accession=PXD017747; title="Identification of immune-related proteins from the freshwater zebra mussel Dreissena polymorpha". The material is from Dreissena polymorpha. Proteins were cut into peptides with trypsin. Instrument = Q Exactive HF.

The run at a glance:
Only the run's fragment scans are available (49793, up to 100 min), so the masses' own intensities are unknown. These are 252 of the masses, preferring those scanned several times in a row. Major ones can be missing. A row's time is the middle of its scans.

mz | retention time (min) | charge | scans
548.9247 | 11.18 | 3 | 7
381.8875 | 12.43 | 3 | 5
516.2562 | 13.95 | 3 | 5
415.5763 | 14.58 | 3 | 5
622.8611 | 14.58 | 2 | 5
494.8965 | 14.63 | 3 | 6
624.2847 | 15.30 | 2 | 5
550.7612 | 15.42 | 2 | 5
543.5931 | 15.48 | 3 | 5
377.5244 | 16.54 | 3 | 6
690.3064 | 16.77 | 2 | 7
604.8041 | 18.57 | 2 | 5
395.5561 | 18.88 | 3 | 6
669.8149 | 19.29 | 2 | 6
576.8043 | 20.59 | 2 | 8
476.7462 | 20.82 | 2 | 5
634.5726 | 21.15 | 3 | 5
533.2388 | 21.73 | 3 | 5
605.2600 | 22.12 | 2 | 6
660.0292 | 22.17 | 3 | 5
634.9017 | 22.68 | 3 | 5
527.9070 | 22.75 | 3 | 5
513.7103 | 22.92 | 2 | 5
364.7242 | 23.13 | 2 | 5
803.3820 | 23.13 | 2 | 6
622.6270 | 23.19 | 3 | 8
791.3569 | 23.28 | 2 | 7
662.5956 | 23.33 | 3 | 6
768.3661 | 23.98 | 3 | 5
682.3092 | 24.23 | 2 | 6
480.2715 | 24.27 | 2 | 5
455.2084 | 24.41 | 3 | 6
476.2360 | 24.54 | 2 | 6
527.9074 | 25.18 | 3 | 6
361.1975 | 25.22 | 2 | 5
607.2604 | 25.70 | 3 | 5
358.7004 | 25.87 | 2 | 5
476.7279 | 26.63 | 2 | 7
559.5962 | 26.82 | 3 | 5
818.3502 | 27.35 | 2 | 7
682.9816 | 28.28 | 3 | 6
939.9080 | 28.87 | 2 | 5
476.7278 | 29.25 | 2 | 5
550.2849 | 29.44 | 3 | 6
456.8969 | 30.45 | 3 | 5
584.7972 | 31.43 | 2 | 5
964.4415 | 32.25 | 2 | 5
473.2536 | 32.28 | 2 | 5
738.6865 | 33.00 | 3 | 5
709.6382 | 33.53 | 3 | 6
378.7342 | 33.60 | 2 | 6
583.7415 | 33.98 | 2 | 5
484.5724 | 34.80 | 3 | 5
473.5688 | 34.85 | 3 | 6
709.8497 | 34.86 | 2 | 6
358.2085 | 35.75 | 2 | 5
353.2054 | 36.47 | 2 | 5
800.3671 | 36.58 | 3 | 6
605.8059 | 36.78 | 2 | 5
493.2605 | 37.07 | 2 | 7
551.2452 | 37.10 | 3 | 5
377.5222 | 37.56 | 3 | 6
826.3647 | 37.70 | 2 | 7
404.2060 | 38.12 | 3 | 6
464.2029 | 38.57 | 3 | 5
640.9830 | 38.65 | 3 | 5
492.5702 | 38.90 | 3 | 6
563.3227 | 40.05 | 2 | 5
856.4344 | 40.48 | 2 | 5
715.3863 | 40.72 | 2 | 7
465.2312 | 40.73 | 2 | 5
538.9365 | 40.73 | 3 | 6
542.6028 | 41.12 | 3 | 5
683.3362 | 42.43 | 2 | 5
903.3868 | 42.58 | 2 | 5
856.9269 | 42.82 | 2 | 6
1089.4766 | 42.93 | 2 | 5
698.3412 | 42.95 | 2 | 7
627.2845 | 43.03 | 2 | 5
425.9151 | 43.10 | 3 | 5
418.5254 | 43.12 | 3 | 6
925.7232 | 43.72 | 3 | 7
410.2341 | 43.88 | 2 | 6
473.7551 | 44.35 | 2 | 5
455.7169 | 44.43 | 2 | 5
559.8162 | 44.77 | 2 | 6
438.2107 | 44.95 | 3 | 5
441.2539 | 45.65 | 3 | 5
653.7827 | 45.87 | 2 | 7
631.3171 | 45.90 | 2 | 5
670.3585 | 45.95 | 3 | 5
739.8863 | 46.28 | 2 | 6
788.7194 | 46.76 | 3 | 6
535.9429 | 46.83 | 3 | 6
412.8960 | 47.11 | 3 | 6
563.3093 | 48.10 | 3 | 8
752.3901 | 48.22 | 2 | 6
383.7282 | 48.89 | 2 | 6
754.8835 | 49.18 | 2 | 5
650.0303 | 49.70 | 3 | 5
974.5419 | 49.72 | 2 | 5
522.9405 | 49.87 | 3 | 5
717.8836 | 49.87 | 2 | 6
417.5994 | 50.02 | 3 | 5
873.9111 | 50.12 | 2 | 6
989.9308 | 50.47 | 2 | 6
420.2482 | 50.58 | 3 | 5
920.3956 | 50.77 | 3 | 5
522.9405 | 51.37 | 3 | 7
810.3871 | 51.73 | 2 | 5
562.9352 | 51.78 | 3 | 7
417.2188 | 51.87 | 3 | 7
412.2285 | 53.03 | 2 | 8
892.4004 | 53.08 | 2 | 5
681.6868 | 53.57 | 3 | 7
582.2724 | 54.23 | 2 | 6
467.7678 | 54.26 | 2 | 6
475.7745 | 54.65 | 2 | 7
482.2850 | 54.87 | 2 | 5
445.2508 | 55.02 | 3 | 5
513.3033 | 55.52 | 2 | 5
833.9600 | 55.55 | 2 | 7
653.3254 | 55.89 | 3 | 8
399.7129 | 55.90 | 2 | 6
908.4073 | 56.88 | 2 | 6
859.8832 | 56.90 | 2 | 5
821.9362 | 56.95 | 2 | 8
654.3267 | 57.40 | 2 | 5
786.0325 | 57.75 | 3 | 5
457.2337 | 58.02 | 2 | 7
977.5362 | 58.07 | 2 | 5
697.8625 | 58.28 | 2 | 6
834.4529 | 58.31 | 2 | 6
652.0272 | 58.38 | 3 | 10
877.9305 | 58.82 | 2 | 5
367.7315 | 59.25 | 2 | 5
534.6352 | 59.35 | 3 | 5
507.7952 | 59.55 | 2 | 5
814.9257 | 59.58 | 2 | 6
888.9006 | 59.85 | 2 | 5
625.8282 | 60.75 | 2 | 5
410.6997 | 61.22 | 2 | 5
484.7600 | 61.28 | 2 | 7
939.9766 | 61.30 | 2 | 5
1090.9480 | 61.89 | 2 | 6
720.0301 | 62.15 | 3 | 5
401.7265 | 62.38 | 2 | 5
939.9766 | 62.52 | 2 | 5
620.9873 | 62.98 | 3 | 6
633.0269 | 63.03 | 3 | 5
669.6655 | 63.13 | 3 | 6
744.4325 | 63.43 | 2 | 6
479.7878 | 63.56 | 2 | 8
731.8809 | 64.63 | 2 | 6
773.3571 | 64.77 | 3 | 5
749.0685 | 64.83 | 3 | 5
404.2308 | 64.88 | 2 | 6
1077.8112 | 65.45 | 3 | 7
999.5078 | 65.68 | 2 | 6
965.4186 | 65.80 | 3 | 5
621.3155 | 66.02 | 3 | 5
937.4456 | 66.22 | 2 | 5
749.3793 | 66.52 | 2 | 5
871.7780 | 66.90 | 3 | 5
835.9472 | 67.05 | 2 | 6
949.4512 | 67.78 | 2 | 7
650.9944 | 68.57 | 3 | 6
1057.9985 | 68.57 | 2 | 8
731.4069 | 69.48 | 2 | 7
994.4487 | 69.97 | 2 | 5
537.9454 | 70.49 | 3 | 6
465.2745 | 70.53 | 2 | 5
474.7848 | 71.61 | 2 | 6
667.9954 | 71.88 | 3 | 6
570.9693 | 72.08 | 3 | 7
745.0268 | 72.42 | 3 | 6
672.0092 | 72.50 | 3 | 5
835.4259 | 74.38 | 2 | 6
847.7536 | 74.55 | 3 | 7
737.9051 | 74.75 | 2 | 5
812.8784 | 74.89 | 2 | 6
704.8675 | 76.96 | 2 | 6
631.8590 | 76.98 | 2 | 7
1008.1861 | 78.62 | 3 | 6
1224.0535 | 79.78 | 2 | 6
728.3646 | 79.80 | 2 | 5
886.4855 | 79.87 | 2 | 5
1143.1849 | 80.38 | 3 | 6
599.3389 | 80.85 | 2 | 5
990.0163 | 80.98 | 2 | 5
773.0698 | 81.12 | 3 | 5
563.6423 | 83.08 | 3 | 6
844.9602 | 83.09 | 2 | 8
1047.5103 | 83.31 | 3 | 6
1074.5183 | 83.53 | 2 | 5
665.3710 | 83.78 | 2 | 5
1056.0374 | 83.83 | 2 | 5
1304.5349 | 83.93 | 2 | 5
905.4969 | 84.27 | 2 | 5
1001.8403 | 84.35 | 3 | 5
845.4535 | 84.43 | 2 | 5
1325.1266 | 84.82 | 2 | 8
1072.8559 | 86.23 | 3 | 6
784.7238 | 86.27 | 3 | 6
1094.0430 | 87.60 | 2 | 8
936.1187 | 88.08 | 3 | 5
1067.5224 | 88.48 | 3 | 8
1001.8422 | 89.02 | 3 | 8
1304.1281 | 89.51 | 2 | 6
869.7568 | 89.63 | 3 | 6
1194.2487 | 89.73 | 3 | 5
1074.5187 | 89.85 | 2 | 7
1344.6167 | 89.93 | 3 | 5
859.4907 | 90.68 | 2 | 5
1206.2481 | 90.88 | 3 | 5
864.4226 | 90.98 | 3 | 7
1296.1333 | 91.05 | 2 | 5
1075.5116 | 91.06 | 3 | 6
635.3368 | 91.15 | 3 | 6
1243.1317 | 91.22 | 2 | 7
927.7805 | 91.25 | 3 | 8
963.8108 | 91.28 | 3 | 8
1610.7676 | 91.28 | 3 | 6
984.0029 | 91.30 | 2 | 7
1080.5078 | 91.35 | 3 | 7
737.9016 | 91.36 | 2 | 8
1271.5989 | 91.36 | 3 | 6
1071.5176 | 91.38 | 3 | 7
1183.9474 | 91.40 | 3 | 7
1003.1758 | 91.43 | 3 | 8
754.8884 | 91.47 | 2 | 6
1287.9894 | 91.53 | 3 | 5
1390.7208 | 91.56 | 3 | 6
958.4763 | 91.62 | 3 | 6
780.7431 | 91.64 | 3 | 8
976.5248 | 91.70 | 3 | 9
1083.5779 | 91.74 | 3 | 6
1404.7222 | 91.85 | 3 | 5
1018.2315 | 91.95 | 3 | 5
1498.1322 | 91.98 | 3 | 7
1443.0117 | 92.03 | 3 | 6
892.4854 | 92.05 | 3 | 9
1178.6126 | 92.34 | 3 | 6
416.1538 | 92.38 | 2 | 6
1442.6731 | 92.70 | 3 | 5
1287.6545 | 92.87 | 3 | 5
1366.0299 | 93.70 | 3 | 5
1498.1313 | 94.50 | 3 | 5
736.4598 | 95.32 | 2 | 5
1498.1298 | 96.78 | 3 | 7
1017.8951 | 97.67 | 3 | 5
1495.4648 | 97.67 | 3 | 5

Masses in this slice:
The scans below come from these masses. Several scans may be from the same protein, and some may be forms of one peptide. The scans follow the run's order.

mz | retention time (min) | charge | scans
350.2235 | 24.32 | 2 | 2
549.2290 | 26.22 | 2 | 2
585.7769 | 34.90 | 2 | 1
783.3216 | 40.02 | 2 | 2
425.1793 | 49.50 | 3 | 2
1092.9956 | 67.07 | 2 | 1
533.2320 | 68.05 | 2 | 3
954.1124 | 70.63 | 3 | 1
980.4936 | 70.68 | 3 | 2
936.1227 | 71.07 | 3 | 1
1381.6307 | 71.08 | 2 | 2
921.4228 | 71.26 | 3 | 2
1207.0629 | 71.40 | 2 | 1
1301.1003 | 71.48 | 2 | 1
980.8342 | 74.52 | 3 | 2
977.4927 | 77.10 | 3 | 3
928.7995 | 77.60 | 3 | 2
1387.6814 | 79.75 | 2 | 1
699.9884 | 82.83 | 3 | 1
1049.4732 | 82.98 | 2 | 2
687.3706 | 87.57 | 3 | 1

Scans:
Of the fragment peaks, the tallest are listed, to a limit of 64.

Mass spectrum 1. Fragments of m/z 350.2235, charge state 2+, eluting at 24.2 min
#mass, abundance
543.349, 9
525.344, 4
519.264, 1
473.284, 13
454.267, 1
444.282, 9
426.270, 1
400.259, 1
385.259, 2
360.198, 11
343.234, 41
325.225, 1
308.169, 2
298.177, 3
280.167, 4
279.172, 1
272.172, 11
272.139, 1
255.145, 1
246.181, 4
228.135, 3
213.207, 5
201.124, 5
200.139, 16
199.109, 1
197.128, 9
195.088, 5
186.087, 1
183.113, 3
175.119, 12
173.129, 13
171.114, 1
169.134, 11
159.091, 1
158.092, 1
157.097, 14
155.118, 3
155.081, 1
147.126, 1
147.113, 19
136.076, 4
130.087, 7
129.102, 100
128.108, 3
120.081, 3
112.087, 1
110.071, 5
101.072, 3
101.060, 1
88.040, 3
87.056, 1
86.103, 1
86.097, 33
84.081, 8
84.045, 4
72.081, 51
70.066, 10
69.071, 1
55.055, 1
Sequence: GVVTPVK
Match confidence: almost certain
Assignments:
147.11: y1 +K
246.18: y2 +V
343.23: y3 +P
444.28: y4 +T
543.35: y5 +V
157.10: b2 +GV
454.27: b5 +VTP
130.09: y1-NH3
325.23: y3-H2O
426.27: y4-H2O
525.34: y5-H2O
129.10: a2
169.13: int. PV-CO
171.11: int. TP-CO
173.13: int. VT-CO
183.11: int. VT-H2O
197.13: int. PV
199.11: int. TP
201.12: int. VT
280.17: int. VTP-H2O
298.18: int. VTP
70.07: imm P
72.08: imm V
84.08: imm K-NH3

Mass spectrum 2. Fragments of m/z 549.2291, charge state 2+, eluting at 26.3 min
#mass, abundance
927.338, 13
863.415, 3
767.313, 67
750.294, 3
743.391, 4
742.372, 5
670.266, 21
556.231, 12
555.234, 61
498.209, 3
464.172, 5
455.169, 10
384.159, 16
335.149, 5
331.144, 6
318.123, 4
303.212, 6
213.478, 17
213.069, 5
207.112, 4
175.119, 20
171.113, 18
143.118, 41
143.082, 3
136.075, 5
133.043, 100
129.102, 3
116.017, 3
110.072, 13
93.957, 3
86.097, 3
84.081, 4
Sequence: AVC[Carbamidomethyl]PDGYC[Carbamidomethyl]R
Match confidence: almost certain
Assignments:
175.12: y1 +R
335.15: y2 +C[Carbamidomethyl]
498.21: y3 +Y
555.23: y4 +G
670.27: y5 +D
767.31: y6 +P
384.16: y6²⁺
927.34: y7 +C[Carbamidomethyl]
464.17: y7²⁺
171.11: b2 +AV
331.14: b3 +C[Carbamidomethyl]
318.12: y2-NH3
750.29: y6-NH3
455.17: y7-H2O²⁺
143.12: a2
133.04: imm C(cam)
136.08: imm Y

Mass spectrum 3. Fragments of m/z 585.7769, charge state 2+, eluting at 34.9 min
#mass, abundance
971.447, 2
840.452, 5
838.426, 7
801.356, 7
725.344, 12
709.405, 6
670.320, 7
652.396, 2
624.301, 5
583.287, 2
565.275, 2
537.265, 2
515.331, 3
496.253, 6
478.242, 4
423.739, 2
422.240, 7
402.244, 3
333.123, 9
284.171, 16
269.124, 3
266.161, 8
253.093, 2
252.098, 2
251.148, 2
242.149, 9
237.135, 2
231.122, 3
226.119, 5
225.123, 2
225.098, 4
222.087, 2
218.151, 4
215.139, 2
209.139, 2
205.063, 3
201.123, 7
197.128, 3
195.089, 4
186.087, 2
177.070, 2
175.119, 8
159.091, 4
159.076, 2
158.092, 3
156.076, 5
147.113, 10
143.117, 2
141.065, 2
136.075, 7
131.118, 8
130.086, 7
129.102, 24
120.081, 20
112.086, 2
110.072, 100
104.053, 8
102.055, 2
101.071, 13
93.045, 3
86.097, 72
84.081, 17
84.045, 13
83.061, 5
Sequence: M[Oxidation]GQITSDGFAK
Match confidence: almost certain
Assignments:
147.11: y1 +K
218.15: y2 +A
422.24: y4 +GF
537.27: y5 +D
624.30: y6 +S
725.34: y7 +T
838.43: y8 +I
205.06: b2 +M[Oxidation]G
333.12: b3 +Q
129.10: y1-H2O
130.09: y1-NH3
201.12: y2-NH3
141.07: b2-CH4SO
269.12: b3-CH4SO
177.07: a2
84.05: imm Q-NH3
84.08: imm K-NH3
86.10: imm L/I
101.07: imm Q
104.05: imm M
120.08: imm F

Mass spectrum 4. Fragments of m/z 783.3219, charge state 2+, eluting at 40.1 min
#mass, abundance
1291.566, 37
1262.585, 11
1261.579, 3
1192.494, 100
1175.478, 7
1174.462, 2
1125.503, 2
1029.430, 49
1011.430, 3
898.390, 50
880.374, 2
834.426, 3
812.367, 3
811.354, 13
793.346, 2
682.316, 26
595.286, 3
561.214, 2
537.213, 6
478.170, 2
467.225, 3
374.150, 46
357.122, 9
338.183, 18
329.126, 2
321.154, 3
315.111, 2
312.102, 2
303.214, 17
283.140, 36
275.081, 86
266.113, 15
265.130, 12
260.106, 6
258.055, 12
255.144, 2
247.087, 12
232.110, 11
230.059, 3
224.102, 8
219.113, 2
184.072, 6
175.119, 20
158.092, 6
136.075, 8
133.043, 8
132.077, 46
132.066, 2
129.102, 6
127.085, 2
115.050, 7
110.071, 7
Sequence: no reliable match

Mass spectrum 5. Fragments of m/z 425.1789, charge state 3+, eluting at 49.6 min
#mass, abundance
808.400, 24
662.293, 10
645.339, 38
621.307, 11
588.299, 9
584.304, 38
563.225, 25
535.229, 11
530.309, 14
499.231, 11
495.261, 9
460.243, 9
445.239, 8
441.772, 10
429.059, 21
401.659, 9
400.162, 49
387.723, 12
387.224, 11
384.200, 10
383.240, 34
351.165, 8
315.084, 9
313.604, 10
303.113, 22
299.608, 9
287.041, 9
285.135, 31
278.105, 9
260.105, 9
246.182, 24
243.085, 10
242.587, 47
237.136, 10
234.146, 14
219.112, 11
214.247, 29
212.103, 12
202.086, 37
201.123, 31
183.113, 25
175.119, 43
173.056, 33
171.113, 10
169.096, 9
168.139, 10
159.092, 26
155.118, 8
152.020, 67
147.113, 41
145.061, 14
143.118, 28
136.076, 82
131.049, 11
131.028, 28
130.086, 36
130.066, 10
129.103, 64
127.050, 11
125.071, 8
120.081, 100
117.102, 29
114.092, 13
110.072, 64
Sequence: not identified

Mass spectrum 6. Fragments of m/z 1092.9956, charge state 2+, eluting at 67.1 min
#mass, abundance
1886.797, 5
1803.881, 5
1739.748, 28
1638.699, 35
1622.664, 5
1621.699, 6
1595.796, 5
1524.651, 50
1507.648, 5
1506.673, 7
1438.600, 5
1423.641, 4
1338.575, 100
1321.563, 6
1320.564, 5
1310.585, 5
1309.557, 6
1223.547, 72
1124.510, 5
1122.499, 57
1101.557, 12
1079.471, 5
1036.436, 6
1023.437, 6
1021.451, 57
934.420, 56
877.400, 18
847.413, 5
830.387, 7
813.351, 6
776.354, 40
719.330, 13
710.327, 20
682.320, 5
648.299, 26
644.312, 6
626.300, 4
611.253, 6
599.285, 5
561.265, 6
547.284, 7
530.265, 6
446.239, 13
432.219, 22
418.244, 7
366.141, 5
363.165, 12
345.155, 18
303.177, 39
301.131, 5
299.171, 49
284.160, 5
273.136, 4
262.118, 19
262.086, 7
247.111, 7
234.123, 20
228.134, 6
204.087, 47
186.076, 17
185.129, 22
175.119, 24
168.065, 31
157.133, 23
Sequence: ALNFTNWDTTSGTGASEEGAR
Match confidence: almost certain
Assignments:
175.12: y1 +R
303.18: y3 +GA
432.22: y4 +E
561.27: y5 +E
648.30: y6 +S
719.33: y7 +A
776.35: y8 +G
877.40: y9 +T
934.42: y10 +G
1021.45: y11 +S
1122.50: y12 +T
1223.55: y13 +T
1338.58: y14 +D
1524.65: y15 +W
1638.70: y16 +N
1739.75: y17 +T
1886.80: y18 +F
185.13: b2 +AL
299.17: b3 +N
446.24: b4 +F
547.28: b5 +T
847.41: b7 +NW
1320.56: y14-H2O
530.27: b5-NH3
830.39: b7-NH3
157.13: a2
418.24: a4
228.13: int. LN
234.12: int. NF-CO
262.12: int. NF
273.14: int. NW-CO
301.13: int. NW
345.16: int. NFT-H2O
363.17: int. NFT
1321.56: y14-H2O iso1

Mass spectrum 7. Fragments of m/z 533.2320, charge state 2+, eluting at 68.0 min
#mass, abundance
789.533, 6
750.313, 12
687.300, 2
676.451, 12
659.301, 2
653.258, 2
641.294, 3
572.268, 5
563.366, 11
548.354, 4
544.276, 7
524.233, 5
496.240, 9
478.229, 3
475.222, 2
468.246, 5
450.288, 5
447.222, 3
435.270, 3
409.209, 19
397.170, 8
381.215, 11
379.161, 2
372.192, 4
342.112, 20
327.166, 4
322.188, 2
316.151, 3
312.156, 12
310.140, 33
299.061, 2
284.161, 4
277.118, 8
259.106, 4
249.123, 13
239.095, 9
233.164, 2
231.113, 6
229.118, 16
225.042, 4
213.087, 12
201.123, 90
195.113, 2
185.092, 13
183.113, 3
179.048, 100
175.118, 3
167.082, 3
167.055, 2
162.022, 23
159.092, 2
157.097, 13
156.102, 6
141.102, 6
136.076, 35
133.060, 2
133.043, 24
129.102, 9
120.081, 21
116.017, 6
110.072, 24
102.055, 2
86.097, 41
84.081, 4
Sequence: DISPPDVYC[Carbamidomethyl]
Match confidence: about even
Assignments:
179.05: y1 +C[Carbamidomethyl]
342.11: y2 +Y
653.26: y5 +PDV
750.31: y6 +P
229.12: b2 +DI
316.15: b3 +S
201.12: a2
157.10: int. SP-CO
167.08: int. SP-H2O
185.09: int. SP
195.11: int. PP
213.09: int. PD
310.14: int. PPD
312.16: int. PDV
397.17: int. SPPD
409.21: int. PPDV
475.22: int. PDVY
572.27: int. PPDVY
86.10: imm L/I
133.04: imm C(cam)
136.08: imm Y

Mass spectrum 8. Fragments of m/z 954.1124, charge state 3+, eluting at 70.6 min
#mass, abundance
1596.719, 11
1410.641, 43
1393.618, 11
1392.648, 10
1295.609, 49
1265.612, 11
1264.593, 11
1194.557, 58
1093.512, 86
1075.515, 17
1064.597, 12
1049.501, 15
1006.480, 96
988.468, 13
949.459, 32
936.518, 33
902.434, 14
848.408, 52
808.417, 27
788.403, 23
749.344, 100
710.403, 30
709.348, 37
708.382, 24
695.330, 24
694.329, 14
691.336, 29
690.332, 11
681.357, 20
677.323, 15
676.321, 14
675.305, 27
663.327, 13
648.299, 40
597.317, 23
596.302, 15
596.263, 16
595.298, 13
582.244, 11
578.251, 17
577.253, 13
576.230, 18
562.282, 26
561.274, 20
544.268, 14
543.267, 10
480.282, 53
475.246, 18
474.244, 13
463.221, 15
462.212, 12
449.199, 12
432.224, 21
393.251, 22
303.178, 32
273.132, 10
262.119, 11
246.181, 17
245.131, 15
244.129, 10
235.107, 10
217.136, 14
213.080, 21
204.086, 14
Sequence: MSDKKALNFTNWDNTSGTVTSEEGAR selected as M+1
Match confidence: more likely than not
Alternative assignments: MSDKKALNFTNWDN[Deamidated]TSGTVTSEEGAR, less likely
Assignments for the first candidate:
303.18: y3 +GAR
432.22: y4 +E
648.30: y6 +SE
749.34: y7 +T
848.41: y8 +V
949.46: y9 +T
1006.48: y10 +G
1093.51: y11 +S
1194.56: y12 +T
988.47: y10-H2O
1075.52: y11-H2O

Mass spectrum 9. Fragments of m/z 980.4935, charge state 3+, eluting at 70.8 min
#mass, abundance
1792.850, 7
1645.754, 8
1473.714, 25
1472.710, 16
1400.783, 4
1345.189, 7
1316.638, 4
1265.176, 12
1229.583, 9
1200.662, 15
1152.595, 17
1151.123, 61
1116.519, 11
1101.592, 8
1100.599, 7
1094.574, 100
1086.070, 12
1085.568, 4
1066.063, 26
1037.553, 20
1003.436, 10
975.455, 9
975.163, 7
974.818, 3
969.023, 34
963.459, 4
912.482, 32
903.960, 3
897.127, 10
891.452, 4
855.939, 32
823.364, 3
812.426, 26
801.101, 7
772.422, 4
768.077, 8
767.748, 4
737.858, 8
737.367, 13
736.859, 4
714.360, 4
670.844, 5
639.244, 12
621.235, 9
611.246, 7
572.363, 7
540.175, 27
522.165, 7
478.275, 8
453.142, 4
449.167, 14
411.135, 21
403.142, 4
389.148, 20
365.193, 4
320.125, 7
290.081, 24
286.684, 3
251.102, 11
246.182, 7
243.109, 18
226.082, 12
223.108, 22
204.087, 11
Sequence: unidentified

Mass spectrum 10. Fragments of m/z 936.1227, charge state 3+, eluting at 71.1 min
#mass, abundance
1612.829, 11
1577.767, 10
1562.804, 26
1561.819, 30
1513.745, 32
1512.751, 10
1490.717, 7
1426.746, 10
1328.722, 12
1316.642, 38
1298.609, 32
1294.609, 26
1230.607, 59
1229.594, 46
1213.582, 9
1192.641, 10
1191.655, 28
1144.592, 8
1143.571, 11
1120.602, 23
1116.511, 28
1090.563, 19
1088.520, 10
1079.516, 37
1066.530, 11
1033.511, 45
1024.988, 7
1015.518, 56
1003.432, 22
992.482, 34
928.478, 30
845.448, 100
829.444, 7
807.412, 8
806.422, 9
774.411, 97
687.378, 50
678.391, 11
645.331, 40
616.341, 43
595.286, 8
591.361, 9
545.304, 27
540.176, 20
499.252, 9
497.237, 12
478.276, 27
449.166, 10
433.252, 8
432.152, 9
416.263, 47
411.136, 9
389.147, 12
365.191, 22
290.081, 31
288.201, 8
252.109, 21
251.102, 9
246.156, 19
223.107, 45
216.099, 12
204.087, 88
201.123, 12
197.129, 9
Sequence: SYC[Carbamidomethyl]EVLGGHLLSPVSQSM[Dioxidation]AAAAEGALR
Match confidence: highly likely
Assignments:
288.20: y2 +LR
416.26: y4 +GA
545.30: y5 +E
616.34: y6 +A
687.38: y7 +A
829.44: y9 +AA
992.48: y10 +M[Dioxidation]
1079.52: y11 +S
1294.61: y13 +SQ
1490.72: y15 +PV
1577.77: y16 +S
251.10: b2 +SY
411.14: b3 +C[Carbamidomethyl]
540.18: b4 +E
1003.43: b9
1116.51: b10 +L
1229.59: b11 +L
1316.64: b12 +S
1512.75: b14 +PV
1024.99: b19²⁺
595.29: y12-H2O²⁺
1298.61: b12-H2O
223.11: a2
1088.52: a10
252.11: int. GGH
365.19: int. LGGH
389.15: int. C[Carbamidomethyl]EV
499.25: int. PVSQS
1230.61: b11 iso1

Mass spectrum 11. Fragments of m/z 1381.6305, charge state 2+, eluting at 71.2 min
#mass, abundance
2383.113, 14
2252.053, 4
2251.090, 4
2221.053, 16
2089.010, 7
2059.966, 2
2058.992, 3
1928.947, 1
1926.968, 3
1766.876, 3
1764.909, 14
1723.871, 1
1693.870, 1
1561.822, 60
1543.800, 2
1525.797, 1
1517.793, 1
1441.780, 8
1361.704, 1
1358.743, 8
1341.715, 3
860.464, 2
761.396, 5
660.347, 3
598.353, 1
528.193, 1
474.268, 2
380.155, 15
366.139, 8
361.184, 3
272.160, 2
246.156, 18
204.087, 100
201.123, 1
Sequence: TVALNVTWIDAR with an N-glycan of about 1404 Da, composition not settled
Match confidence: highly likely
Assignments:
246.16: y2 +AR
361.18: y3 +D
474.27: y4 +I
660.35: y5 +W
761.40: y6 +T
860.46: y7 +V
201.12: b2 +TV
272.16: b3 +A
598.35: b6 +LNV
204.09: ox HexNAc
366.14: ox HexHexNAc
528.19: ox Hex2HexNAc
1358.74: Y0
1561.82: Y1
1764.91: Y2
1926.97: Y3
2089.01: Y4

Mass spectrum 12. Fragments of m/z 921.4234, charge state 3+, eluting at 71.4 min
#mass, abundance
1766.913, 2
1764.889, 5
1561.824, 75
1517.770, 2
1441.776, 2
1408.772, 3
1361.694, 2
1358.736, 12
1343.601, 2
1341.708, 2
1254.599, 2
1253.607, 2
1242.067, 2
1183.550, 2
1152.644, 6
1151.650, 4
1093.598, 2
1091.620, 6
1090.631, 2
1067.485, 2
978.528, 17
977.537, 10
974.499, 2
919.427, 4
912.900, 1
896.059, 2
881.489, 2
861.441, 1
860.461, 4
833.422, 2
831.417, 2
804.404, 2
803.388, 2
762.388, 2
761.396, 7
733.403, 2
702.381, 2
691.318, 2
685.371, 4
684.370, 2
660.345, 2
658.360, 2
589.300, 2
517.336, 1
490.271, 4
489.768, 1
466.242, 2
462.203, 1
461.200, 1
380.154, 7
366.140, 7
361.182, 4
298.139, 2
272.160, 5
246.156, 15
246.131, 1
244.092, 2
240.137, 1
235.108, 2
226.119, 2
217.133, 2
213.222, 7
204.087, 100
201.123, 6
Sequence: TVALNVTWIDAR carrying about 1404 Da of N-glycan of unsettled composition
Match confidence: highly likely
Assignments:
246.16: y2 +AR
361.18: y3 +D
660.35: y5 +WI
761.40: y6 +T
860.46: y7 +V
974.50: y8 +N
201.12: b2 +TV
272.16: b3 +A
204.09: ox HexNAc
366.14: ox HexHexNAc
1358.74: Y0
1561.82: Y1
1764.89: Y2

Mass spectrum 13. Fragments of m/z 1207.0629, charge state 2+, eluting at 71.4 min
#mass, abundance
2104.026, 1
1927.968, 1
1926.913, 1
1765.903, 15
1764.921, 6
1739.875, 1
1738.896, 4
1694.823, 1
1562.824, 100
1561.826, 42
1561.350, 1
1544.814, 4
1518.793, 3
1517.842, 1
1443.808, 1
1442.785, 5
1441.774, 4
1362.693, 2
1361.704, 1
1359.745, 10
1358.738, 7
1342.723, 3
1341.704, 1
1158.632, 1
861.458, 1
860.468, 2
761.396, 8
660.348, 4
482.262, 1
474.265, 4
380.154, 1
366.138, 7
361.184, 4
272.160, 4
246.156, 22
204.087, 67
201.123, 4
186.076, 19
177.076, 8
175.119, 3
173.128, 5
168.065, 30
Sequence: TVALN[Glycan:HexNAc2Hex4]VTWIDAR
Match confidence: highly likely
Assignments:
175.12: y1 +R
246.16: y2 +A
361.18: y3 +D
474.27: y4 +I
660.35: y5 +W
761.40: y6 +T
860.47: y7 +V
1158.63: y10 +ALN
201.12: b2 +TV
272.16: b3 +A
482.26: b5-NH3
173.13: a2
168.07: ox HexNAc-2H2O
186.08: ox HexNAc-H2O
204.09: ox HexNAc
366.14: ox HexHexNAc
1358.74: Y0
1561.83: Y1
1764.92: Y2
1359.75: Y0 iso1

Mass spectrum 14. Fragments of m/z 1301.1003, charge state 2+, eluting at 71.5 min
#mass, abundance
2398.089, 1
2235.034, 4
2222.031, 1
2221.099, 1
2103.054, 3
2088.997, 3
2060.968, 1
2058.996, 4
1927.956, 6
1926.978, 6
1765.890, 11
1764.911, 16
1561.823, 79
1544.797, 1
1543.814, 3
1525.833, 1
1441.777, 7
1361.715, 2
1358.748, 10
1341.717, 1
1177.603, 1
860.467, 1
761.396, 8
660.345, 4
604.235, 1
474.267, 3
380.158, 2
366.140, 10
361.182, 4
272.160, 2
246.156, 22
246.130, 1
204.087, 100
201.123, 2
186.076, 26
Sequence: TVALNVTWIDAR with an N-glycan of about 1241 Da, composition not settled, taking the precursor as the M+1 isotope peak
Match confidence: highly likely
Assignments:
246.16: y2 +AR
361.18: y3 +D
474.27: y4 +I
660.35: y5 +W
761.40: y6 +T
860.47: y7 +V
201.12: b2 +TV
272.16: b3 +A
186.08: ox HexNAc-H2O
204.09: ox HexNAc
366.14: ox HexHexNAc
1358.75: Y0
1561.82: Y1
1764.91: Y2
2089.00: Y4

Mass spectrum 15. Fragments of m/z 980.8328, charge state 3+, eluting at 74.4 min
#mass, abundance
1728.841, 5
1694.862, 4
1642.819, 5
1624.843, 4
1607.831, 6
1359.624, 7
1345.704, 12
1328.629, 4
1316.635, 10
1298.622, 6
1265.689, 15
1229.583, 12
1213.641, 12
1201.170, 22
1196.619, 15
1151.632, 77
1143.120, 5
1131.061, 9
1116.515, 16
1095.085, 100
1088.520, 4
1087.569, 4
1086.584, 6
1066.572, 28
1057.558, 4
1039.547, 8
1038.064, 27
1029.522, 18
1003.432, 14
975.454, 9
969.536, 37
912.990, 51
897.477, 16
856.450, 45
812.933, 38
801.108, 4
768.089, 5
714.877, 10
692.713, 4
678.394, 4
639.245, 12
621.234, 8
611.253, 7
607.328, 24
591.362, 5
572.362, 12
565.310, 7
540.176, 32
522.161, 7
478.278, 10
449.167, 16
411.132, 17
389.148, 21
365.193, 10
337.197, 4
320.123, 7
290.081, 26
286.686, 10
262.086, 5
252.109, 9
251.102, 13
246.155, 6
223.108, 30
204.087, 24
Sequence: AYC[Carbamidomethyl]EVLGGH[Oxidation]LLSPVSHSMAAAAEGALRR selected as M+1
Match confidence: about even
Assignments:
572.36: y5
286.69: y5²⁺
1003.43: b9
1116.52: b10 +L
1316.64: b12 +LS
1298.62: b12-H2O
1088.52: a10

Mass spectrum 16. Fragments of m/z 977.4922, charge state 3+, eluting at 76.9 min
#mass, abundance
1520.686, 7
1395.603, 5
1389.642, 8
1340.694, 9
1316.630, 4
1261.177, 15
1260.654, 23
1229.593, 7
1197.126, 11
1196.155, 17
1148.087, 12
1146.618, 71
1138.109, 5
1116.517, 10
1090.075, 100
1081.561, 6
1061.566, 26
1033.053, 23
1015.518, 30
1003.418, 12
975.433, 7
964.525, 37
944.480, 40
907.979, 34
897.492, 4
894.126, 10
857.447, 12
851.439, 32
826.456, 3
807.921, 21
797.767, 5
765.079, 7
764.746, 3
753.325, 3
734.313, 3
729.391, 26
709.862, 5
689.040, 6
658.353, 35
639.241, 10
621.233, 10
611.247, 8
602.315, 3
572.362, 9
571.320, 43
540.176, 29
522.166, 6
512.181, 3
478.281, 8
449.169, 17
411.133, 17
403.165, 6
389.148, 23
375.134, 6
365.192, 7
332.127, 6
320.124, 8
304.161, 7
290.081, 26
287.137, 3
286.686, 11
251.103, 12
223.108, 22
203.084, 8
Compared with scan 10, the neutral mass is about 124.11 Da heavier. Recurring here: that scan's b2, b3, b4, b9, b10, b11 and b12.
Sequence: SYC[Carbamidomethyl]EVLGGHLLSPVSQSMAAAAEGALRR
Match confidence: almost certain
Assignments:
572.36: y5
286.69: y5²⁺
602.32: y12²⁺
709.86: y14²⁺ +SQ
807.92: y16²⁺ +PV
851.44: y17²⁺ +S
907.98: y18²⁺ +L
964.53: y19²⁺ +L
1033.05: y20²⁺ +H
1061.57: y21²⁺ +G
1090.08: y22²⁺ +G
1146.62: y23²⁺ +L
1196.16: y24²⁺ +V
1340.69: y26²⁺ +C[Carbamidomethyl]E
894.13: y26³⁺
251.10: b2 +SY
411.13: b3 +C[Carbamidomethyl]
540.18: b4 +E
639.24: b5 +V
1003.42: b9
1116.52: b10 +L
1229.59: b11 +L
1316.63: b12 +S
826.46: y8-NH3
897.49: y9-NH3
1081.56: y22-NH3²⁺
1138.11: y23-NH3²⁺
522.17: b4-H2O
621.23: b5-H2O
734.31: b6-H2O
223.11: a2
512.18: a4
611.25: a5
975.43: a9
203.08: int. MA
290.08: int. C[Carbamidomethyl]E
365.19: int. LGGH
389.15: int. C[Carbamidomethyl]EV

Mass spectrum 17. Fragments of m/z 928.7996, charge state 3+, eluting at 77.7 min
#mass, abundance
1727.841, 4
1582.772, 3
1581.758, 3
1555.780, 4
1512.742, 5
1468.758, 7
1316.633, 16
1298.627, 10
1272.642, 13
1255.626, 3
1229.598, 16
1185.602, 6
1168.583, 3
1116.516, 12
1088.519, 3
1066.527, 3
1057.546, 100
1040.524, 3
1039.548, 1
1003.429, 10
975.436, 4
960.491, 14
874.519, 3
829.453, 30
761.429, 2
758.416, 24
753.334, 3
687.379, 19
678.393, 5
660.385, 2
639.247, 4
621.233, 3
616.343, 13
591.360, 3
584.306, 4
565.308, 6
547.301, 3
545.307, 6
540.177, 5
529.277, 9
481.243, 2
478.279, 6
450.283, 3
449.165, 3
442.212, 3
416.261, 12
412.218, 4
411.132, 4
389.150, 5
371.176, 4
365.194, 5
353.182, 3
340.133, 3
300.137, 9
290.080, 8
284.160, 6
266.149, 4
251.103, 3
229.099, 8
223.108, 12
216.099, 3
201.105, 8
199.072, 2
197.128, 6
Sequence: AYC[Carbamidomethyl]EVLGGH[Oxidation]LLSPVSHSMAAAAEGALR selected as M+1
Match confidence: highly likely
Assignments:
416.26: y4
545.31: y5 +E
616.34: y6 +A
687.38: y7 +A
758.42: y8 +A
829.45: y9 +A
960.49: y10 +M
1003.43: b9
1116.52: b10 +L
1229.60: b11 +L
1316.63: b12 +S
1512.74: b14 +PV
1298.63: b12-H2O
975.44: a9
1088.52: a10
266.15: int. SPV-H2O
284.16: int. SPV
389.15: int. C[Carbamidomethyl]EV

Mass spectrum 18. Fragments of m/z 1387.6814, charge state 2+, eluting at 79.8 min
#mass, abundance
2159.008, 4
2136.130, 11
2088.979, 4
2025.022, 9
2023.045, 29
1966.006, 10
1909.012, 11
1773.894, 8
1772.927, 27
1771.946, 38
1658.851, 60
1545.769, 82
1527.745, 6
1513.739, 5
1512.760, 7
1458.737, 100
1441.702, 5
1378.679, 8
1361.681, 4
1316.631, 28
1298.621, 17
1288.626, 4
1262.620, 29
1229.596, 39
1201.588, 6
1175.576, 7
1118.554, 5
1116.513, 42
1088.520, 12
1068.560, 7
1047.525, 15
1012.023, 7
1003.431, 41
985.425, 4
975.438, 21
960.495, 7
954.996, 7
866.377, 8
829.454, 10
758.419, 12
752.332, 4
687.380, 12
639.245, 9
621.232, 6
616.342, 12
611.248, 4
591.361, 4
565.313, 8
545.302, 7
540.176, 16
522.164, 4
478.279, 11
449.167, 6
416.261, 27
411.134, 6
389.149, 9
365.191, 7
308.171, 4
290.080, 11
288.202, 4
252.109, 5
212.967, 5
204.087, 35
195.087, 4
Against scan 10, the neutral mass is about 32.00 Da lighter. The peaks in common include that scan's b12, b14, y2, y4, y5, y6, y7 and y9. Shifted by that mass: that scan's y10 to 960.50, y11 to 1047.53, y13 to 1262.62, y15 to 1458.74, y16 to 1545.77.
Sequence: SYC[Carbamidomethyl]EVLGGHLLSPVSQSMAAAAEGALR
Match confidence: almost certain
Assignments:
288.20: y2 +LR
416.26: y4 +GA
545.30: y5 +E
616.34: y6 +A
687.38: y7 +A
758.42: y8 +A
829.45: y9 +A
960.50: y10 +M
1047.53: y11 +S
1175.58: y12 +Q
1262.62: y13 +S
1361.68: y14 +V
1458.74: y15 +P
1545.77: y16 +S
1658.85: y17 +L
1771.95: y18 +L
1909.01: y19 +H
955.00: y19²⁺
1966.01: y20 +G
2023.05: y21 +G
1012.02: y21²⁺
2136.13: y22 +L
1068.56: y22²⁺
411.13: b3 +SYC[Carbamidomethyl]
540.18: b4 +E
639.25: b5 +V
752.33: b6 +L
866.38: b8 +GG
1003.43: b9 +H
1116.51: b10 +L
1229.60: b11 +L
1316.63: b12 +S
1512.76: b14 +PV
2159.01: b21
1441.70: y15-NH3
1527.75: y16-H2O
522.16: b4-H2O
621.23: b5-H2O
985.43: b9-H2O
1298.62: b12-H2O
611.25: a5
975.44: a9
1088.52: a10
1378.68: precursor-H2O²⁺
195.09: int. GH
252.11: int. GGH
290.08: int. C[Carbamidomethyl]E
308.17: int. GHL
365.19: int. LGGH
389.15: int. C[Carbamidomethyl]EV

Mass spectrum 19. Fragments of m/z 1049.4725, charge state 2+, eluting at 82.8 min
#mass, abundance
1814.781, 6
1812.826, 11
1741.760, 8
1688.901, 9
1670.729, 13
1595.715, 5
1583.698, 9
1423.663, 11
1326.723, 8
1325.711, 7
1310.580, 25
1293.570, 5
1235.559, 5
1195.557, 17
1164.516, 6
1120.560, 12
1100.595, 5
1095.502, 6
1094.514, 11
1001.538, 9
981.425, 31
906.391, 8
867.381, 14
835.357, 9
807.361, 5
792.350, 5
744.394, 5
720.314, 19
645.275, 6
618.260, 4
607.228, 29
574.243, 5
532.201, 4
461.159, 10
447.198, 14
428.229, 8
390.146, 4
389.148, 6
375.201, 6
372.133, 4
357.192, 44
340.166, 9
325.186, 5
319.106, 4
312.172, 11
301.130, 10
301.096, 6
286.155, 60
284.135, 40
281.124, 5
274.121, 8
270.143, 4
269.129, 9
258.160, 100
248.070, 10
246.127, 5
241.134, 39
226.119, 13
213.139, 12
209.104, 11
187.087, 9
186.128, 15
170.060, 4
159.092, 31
Sequence: WVAASC[Carbamidomethyl]IDTINFLC[Carbamidomethyl]YHAG
Match confidence: about even
Alternative assignments: WVAASC[Carbamidomethyl]VETINFLC[Carbamidomethyl]YHAG, about even
Assignments for the first candidate:
284.14: y3 +HAG
447.20: y4 +Y
607.23: y5 +C[Carbamidomethyl]
720.31: y6 +L
867.38: y7 +F
981.43: y8 +N
1094.51: y9 +I
1195.56: y10 +T
1310.58: y11 +D
1423.66: y12 +I
1583.70: y13 +C[Carbamidomethyl]
792.35: y13²⁺
1670.73: y14 +S
1741.76: y15 +A
286.16: b2 +WV
357.19: b3 +A
428.23: b4 +A
258.16: a2
209.10: int. HA
246.13: int. C[Carbamidomethyl]I-CO
248.07: int. SC[Carbamidomethyl]
274.12: int. C[Carbamidomethyl]I
301.10: int. ASC[Carbamidomethyl]-H2O
301.13: int. YH
319.11: int. ASC[Carbamidomethyl]
375.20: int. INF
389.15: int. C[Carbamidomethyl]ID
390.15: int. AASC[Carbamidomethyl]
461.16: int. C[Carbamidomethyl]YH
532.20: int. C[Carbamidomethyl]YHA
574.24: int. LC[Carbamidomethyl]YH
159.09: imm W

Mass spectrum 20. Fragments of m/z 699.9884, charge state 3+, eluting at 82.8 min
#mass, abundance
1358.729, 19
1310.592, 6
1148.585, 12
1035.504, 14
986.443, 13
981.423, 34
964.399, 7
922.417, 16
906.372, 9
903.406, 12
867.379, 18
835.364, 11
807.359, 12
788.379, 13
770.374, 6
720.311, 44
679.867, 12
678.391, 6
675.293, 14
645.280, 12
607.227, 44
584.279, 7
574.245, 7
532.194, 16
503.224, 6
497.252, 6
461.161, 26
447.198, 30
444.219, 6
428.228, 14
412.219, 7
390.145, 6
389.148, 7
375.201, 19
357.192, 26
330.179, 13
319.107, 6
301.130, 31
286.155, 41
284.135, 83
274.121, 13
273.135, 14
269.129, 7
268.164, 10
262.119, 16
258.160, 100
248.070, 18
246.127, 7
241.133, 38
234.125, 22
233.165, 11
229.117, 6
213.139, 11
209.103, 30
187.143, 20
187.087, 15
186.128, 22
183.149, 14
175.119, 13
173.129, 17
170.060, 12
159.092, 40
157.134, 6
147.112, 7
Sequence: WVAASC[Carbamidomethyl]VETINFLC[Carbamidomethyl]YHAG
Match confidence: almost certain
Assignments:
284.14: y3 +HAG
447.20: y4 +Y
607.23: y5 +C[Carbamidomethyl]
720.31: y6 +L
867.38: y7 +F
981.42: y8 +N
286.16: b2 +WV
357.19: b3 +A
428.23: b4 +A
675.29: b6 +SC[Carbamidomethyl]
903.41: b8 +VE
964.40: y8-NH3
497.25: b5-H2O
986.44: b9-H2O
258.16: a2
209.10: int. HA
229.12: int. VE
234.13: int. NF-CO
246.13: int. LC[Carbamidomethyl]-CO
248.07: int. SC[Carbamidomethyl]
262.12: int. NF
273.14: int. YH-CO
274.12: int. LC[Carbamidomethyl]
301.13: int. YH
319.11: int. ASC[Carbamidomethyl]
375.20: int. INF
389.15: int. C[Carbamidomethyl]VE
390.15: int. AASC[Carbamidomethyl]
461.16: int. C[Carbamidomethyl]YH
532.19: int. C[Carbamidomethyl]YHA
574.25: int. LC[Carbamidomethyl]YH
159.09: imm W

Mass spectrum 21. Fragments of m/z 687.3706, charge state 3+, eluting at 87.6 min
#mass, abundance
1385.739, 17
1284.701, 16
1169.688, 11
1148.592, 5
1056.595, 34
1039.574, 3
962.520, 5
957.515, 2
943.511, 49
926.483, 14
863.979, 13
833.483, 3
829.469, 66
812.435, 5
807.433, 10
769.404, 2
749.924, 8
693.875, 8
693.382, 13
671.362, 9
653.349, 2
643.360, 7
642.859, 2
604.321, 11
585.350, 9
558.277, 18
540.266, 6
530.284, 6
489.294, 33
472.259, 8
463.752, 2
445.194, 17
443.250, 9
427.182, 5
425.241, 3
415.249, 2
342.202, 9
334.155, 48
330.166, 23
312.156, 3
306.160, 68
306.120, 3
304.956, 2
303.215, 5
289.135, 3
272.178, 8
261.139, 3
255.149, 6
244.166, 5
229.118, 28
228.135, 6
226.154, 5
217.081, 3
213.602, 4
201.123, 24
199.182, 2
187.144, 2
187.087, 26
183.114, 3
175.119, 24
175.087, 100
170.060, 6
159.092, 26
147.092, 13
Sequence: FWLDITDLLNPKDWKR
Match confidence: about even
Alternative assignments: FWIDITDLLNPKDWKR, about even
Assignments for the first candidate:
175.12: y1 +R
303.22: y2 +K
489.29: y3 +W
604.32: y4 +D
829.47: y6 +PK
943.51: y7 +N
472.26: y7²⁺
1056.60: y8 +L
1169.69: y9 +L
1284.70: y10 +D
642.86: y10²⁺
693.38: y11²⁺ +T
749.92: y12²⁺ +I
807.43: y13²⁺ +D
863.98: y14²⁺ +L
334.16: b2 +FW
812.44: y6-NH3
926.48: y7-NH3
1039.57: y8-NH3
306.16: a2
201.12: int. LD-CO
217.08: int. TD
226.15: int. PK
228.14: int. LN
229.12: int. LD
312.16: int. DIT-H2O
330.17: int. DIT
342.20: int. LDI
443.25: int. LDIT
445.19: int. DITD
159.09: imm W

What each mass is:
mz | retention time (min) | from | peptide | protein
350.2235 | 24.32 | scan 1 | GVVTPVK | Uncharacterized protein (A0A9D4FGY2)
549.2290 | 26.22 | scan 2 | AVC[Carbamidomethyl]PDGYC[Carbamidomethyl]R | C-type lectin domain-containing protein (A0A9D4LF39)
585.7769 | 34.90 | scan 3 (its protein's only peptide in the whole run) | M[Oxidation]GQITSDGFAK | Uncharacterized protein (A0A9D4BRQ3) (rests on one peptide)
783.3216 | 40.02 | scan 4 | unknown | -
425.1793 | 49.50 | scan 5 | unknown | -
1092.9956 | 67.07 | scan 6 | ALNFTNWDTTSGTGASEEGAR | C-type lectin domain-containing protein (A0A9D4LF39)
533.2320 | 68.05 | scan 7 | DISPPDVYC[Carbamidomethyl] (uncertain) | a variant or close relative of C-type lectin domain-containing protein (A0A9D4LF39), if the peptide is right
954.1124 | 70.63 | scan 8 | MSDKKALNFTNWDNTSGTVTSEEGAR selected as M+1 (uncertain) | a variant or close relative of C-type lectin domain-containing protein (A0A9D4LF39), if the peptide is right
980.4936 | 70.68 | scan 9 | unknown | -
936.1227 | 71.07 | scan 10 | SYC[Carbamidomethyl]EVLGGHLLSPVSQSM[Dioxidation]AAAAEGALR | a variant or close relative of C-type lectin domain-containing protein (A0A9D4LF39)
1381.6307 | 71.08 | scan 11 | TVALNVTWIDAR carrying about 1404 Da of N-glycan of unsettled composition | C-type lectin domain-containing protein (A0A9D4LF39)
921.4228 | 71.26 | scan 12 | TVALNVTWIDAR plus an N-glycan near 1404 Da; its composition is open | C-type lectin domain-containing protein (A0A9D4LF39)
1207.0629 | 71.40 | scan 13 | TVALN[Glycan:HexNAc2Hex4]VTWIDAR | C-type lectin domain-containing protein (A0A9D4LF39)
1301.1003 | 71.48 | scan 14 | TVALNVTWIDAR plus an N-glycan near 1241 Da; its composition is open, taking the precursor as the M+1 isotope peak | C-type lectin domain-containing protein (A0A9D4LF39)
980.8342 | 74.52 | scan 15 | AYC[Carbamidomethyl]EVLGGH[Oxidation]LLSPVSHSMAAAAEGALRR selected as M+1 (uncertain) | C-type lectin domain-containing protein (A0A9D4LF39), if the peptide is right
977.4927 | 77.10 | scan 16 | SYC[Carbamidomethyl]EVLGGHLLSPVSQSMAAAAEGALRR | a variant or close relative of C-type lectin domain-containing protein (A0A9D4LF39)
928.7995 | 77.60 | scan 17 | AYC[Carbamidomethyl]EVLGGH[Oxidation]LLSPVSHSMAAAAEGALR selected as M+1 | C-type lectin domain-containing protein (A0A9D4LF39)
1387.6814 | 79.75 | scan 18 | SYC[Carbamidomethyl]EVLGGHLLSPVSQSMAAAAEGALR | a variant or close relative of C-type lectin domain-containing protein (A0A9D4LF39)
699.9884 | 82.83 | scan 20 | WVAASC[Carbamidomethyl]VETINFLC[Carbamidomethyl]YHAG | a variant or close relative of C-type lectin domain-containing protein (A0A9D4LF39)
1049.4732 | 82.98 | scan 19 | WVAASC[Carbamidomethyl]IDTINFLC[Carbamidomethyl]YHAG (uncertain) | a variant or close relative of C-type lectin domain-containing protein (A0A9D4LF39), if the peptide is right
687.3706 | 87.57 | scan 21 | FWLDITDLLNPKDWKR (I or L uncertain) | C-type lectin domain-containing protein (A0A9D4LF39)

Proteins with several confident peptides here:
- Scans 2, 6, 10, 11, 12, 13, 14, 16, 17, 18, 20 and 21: 8 peptides of C-type lectin domain-containing protein (DPMN_099169, A0A9D4LF39) or of its close relatives. Scans 7, 8, 15 and 19 may belong here too.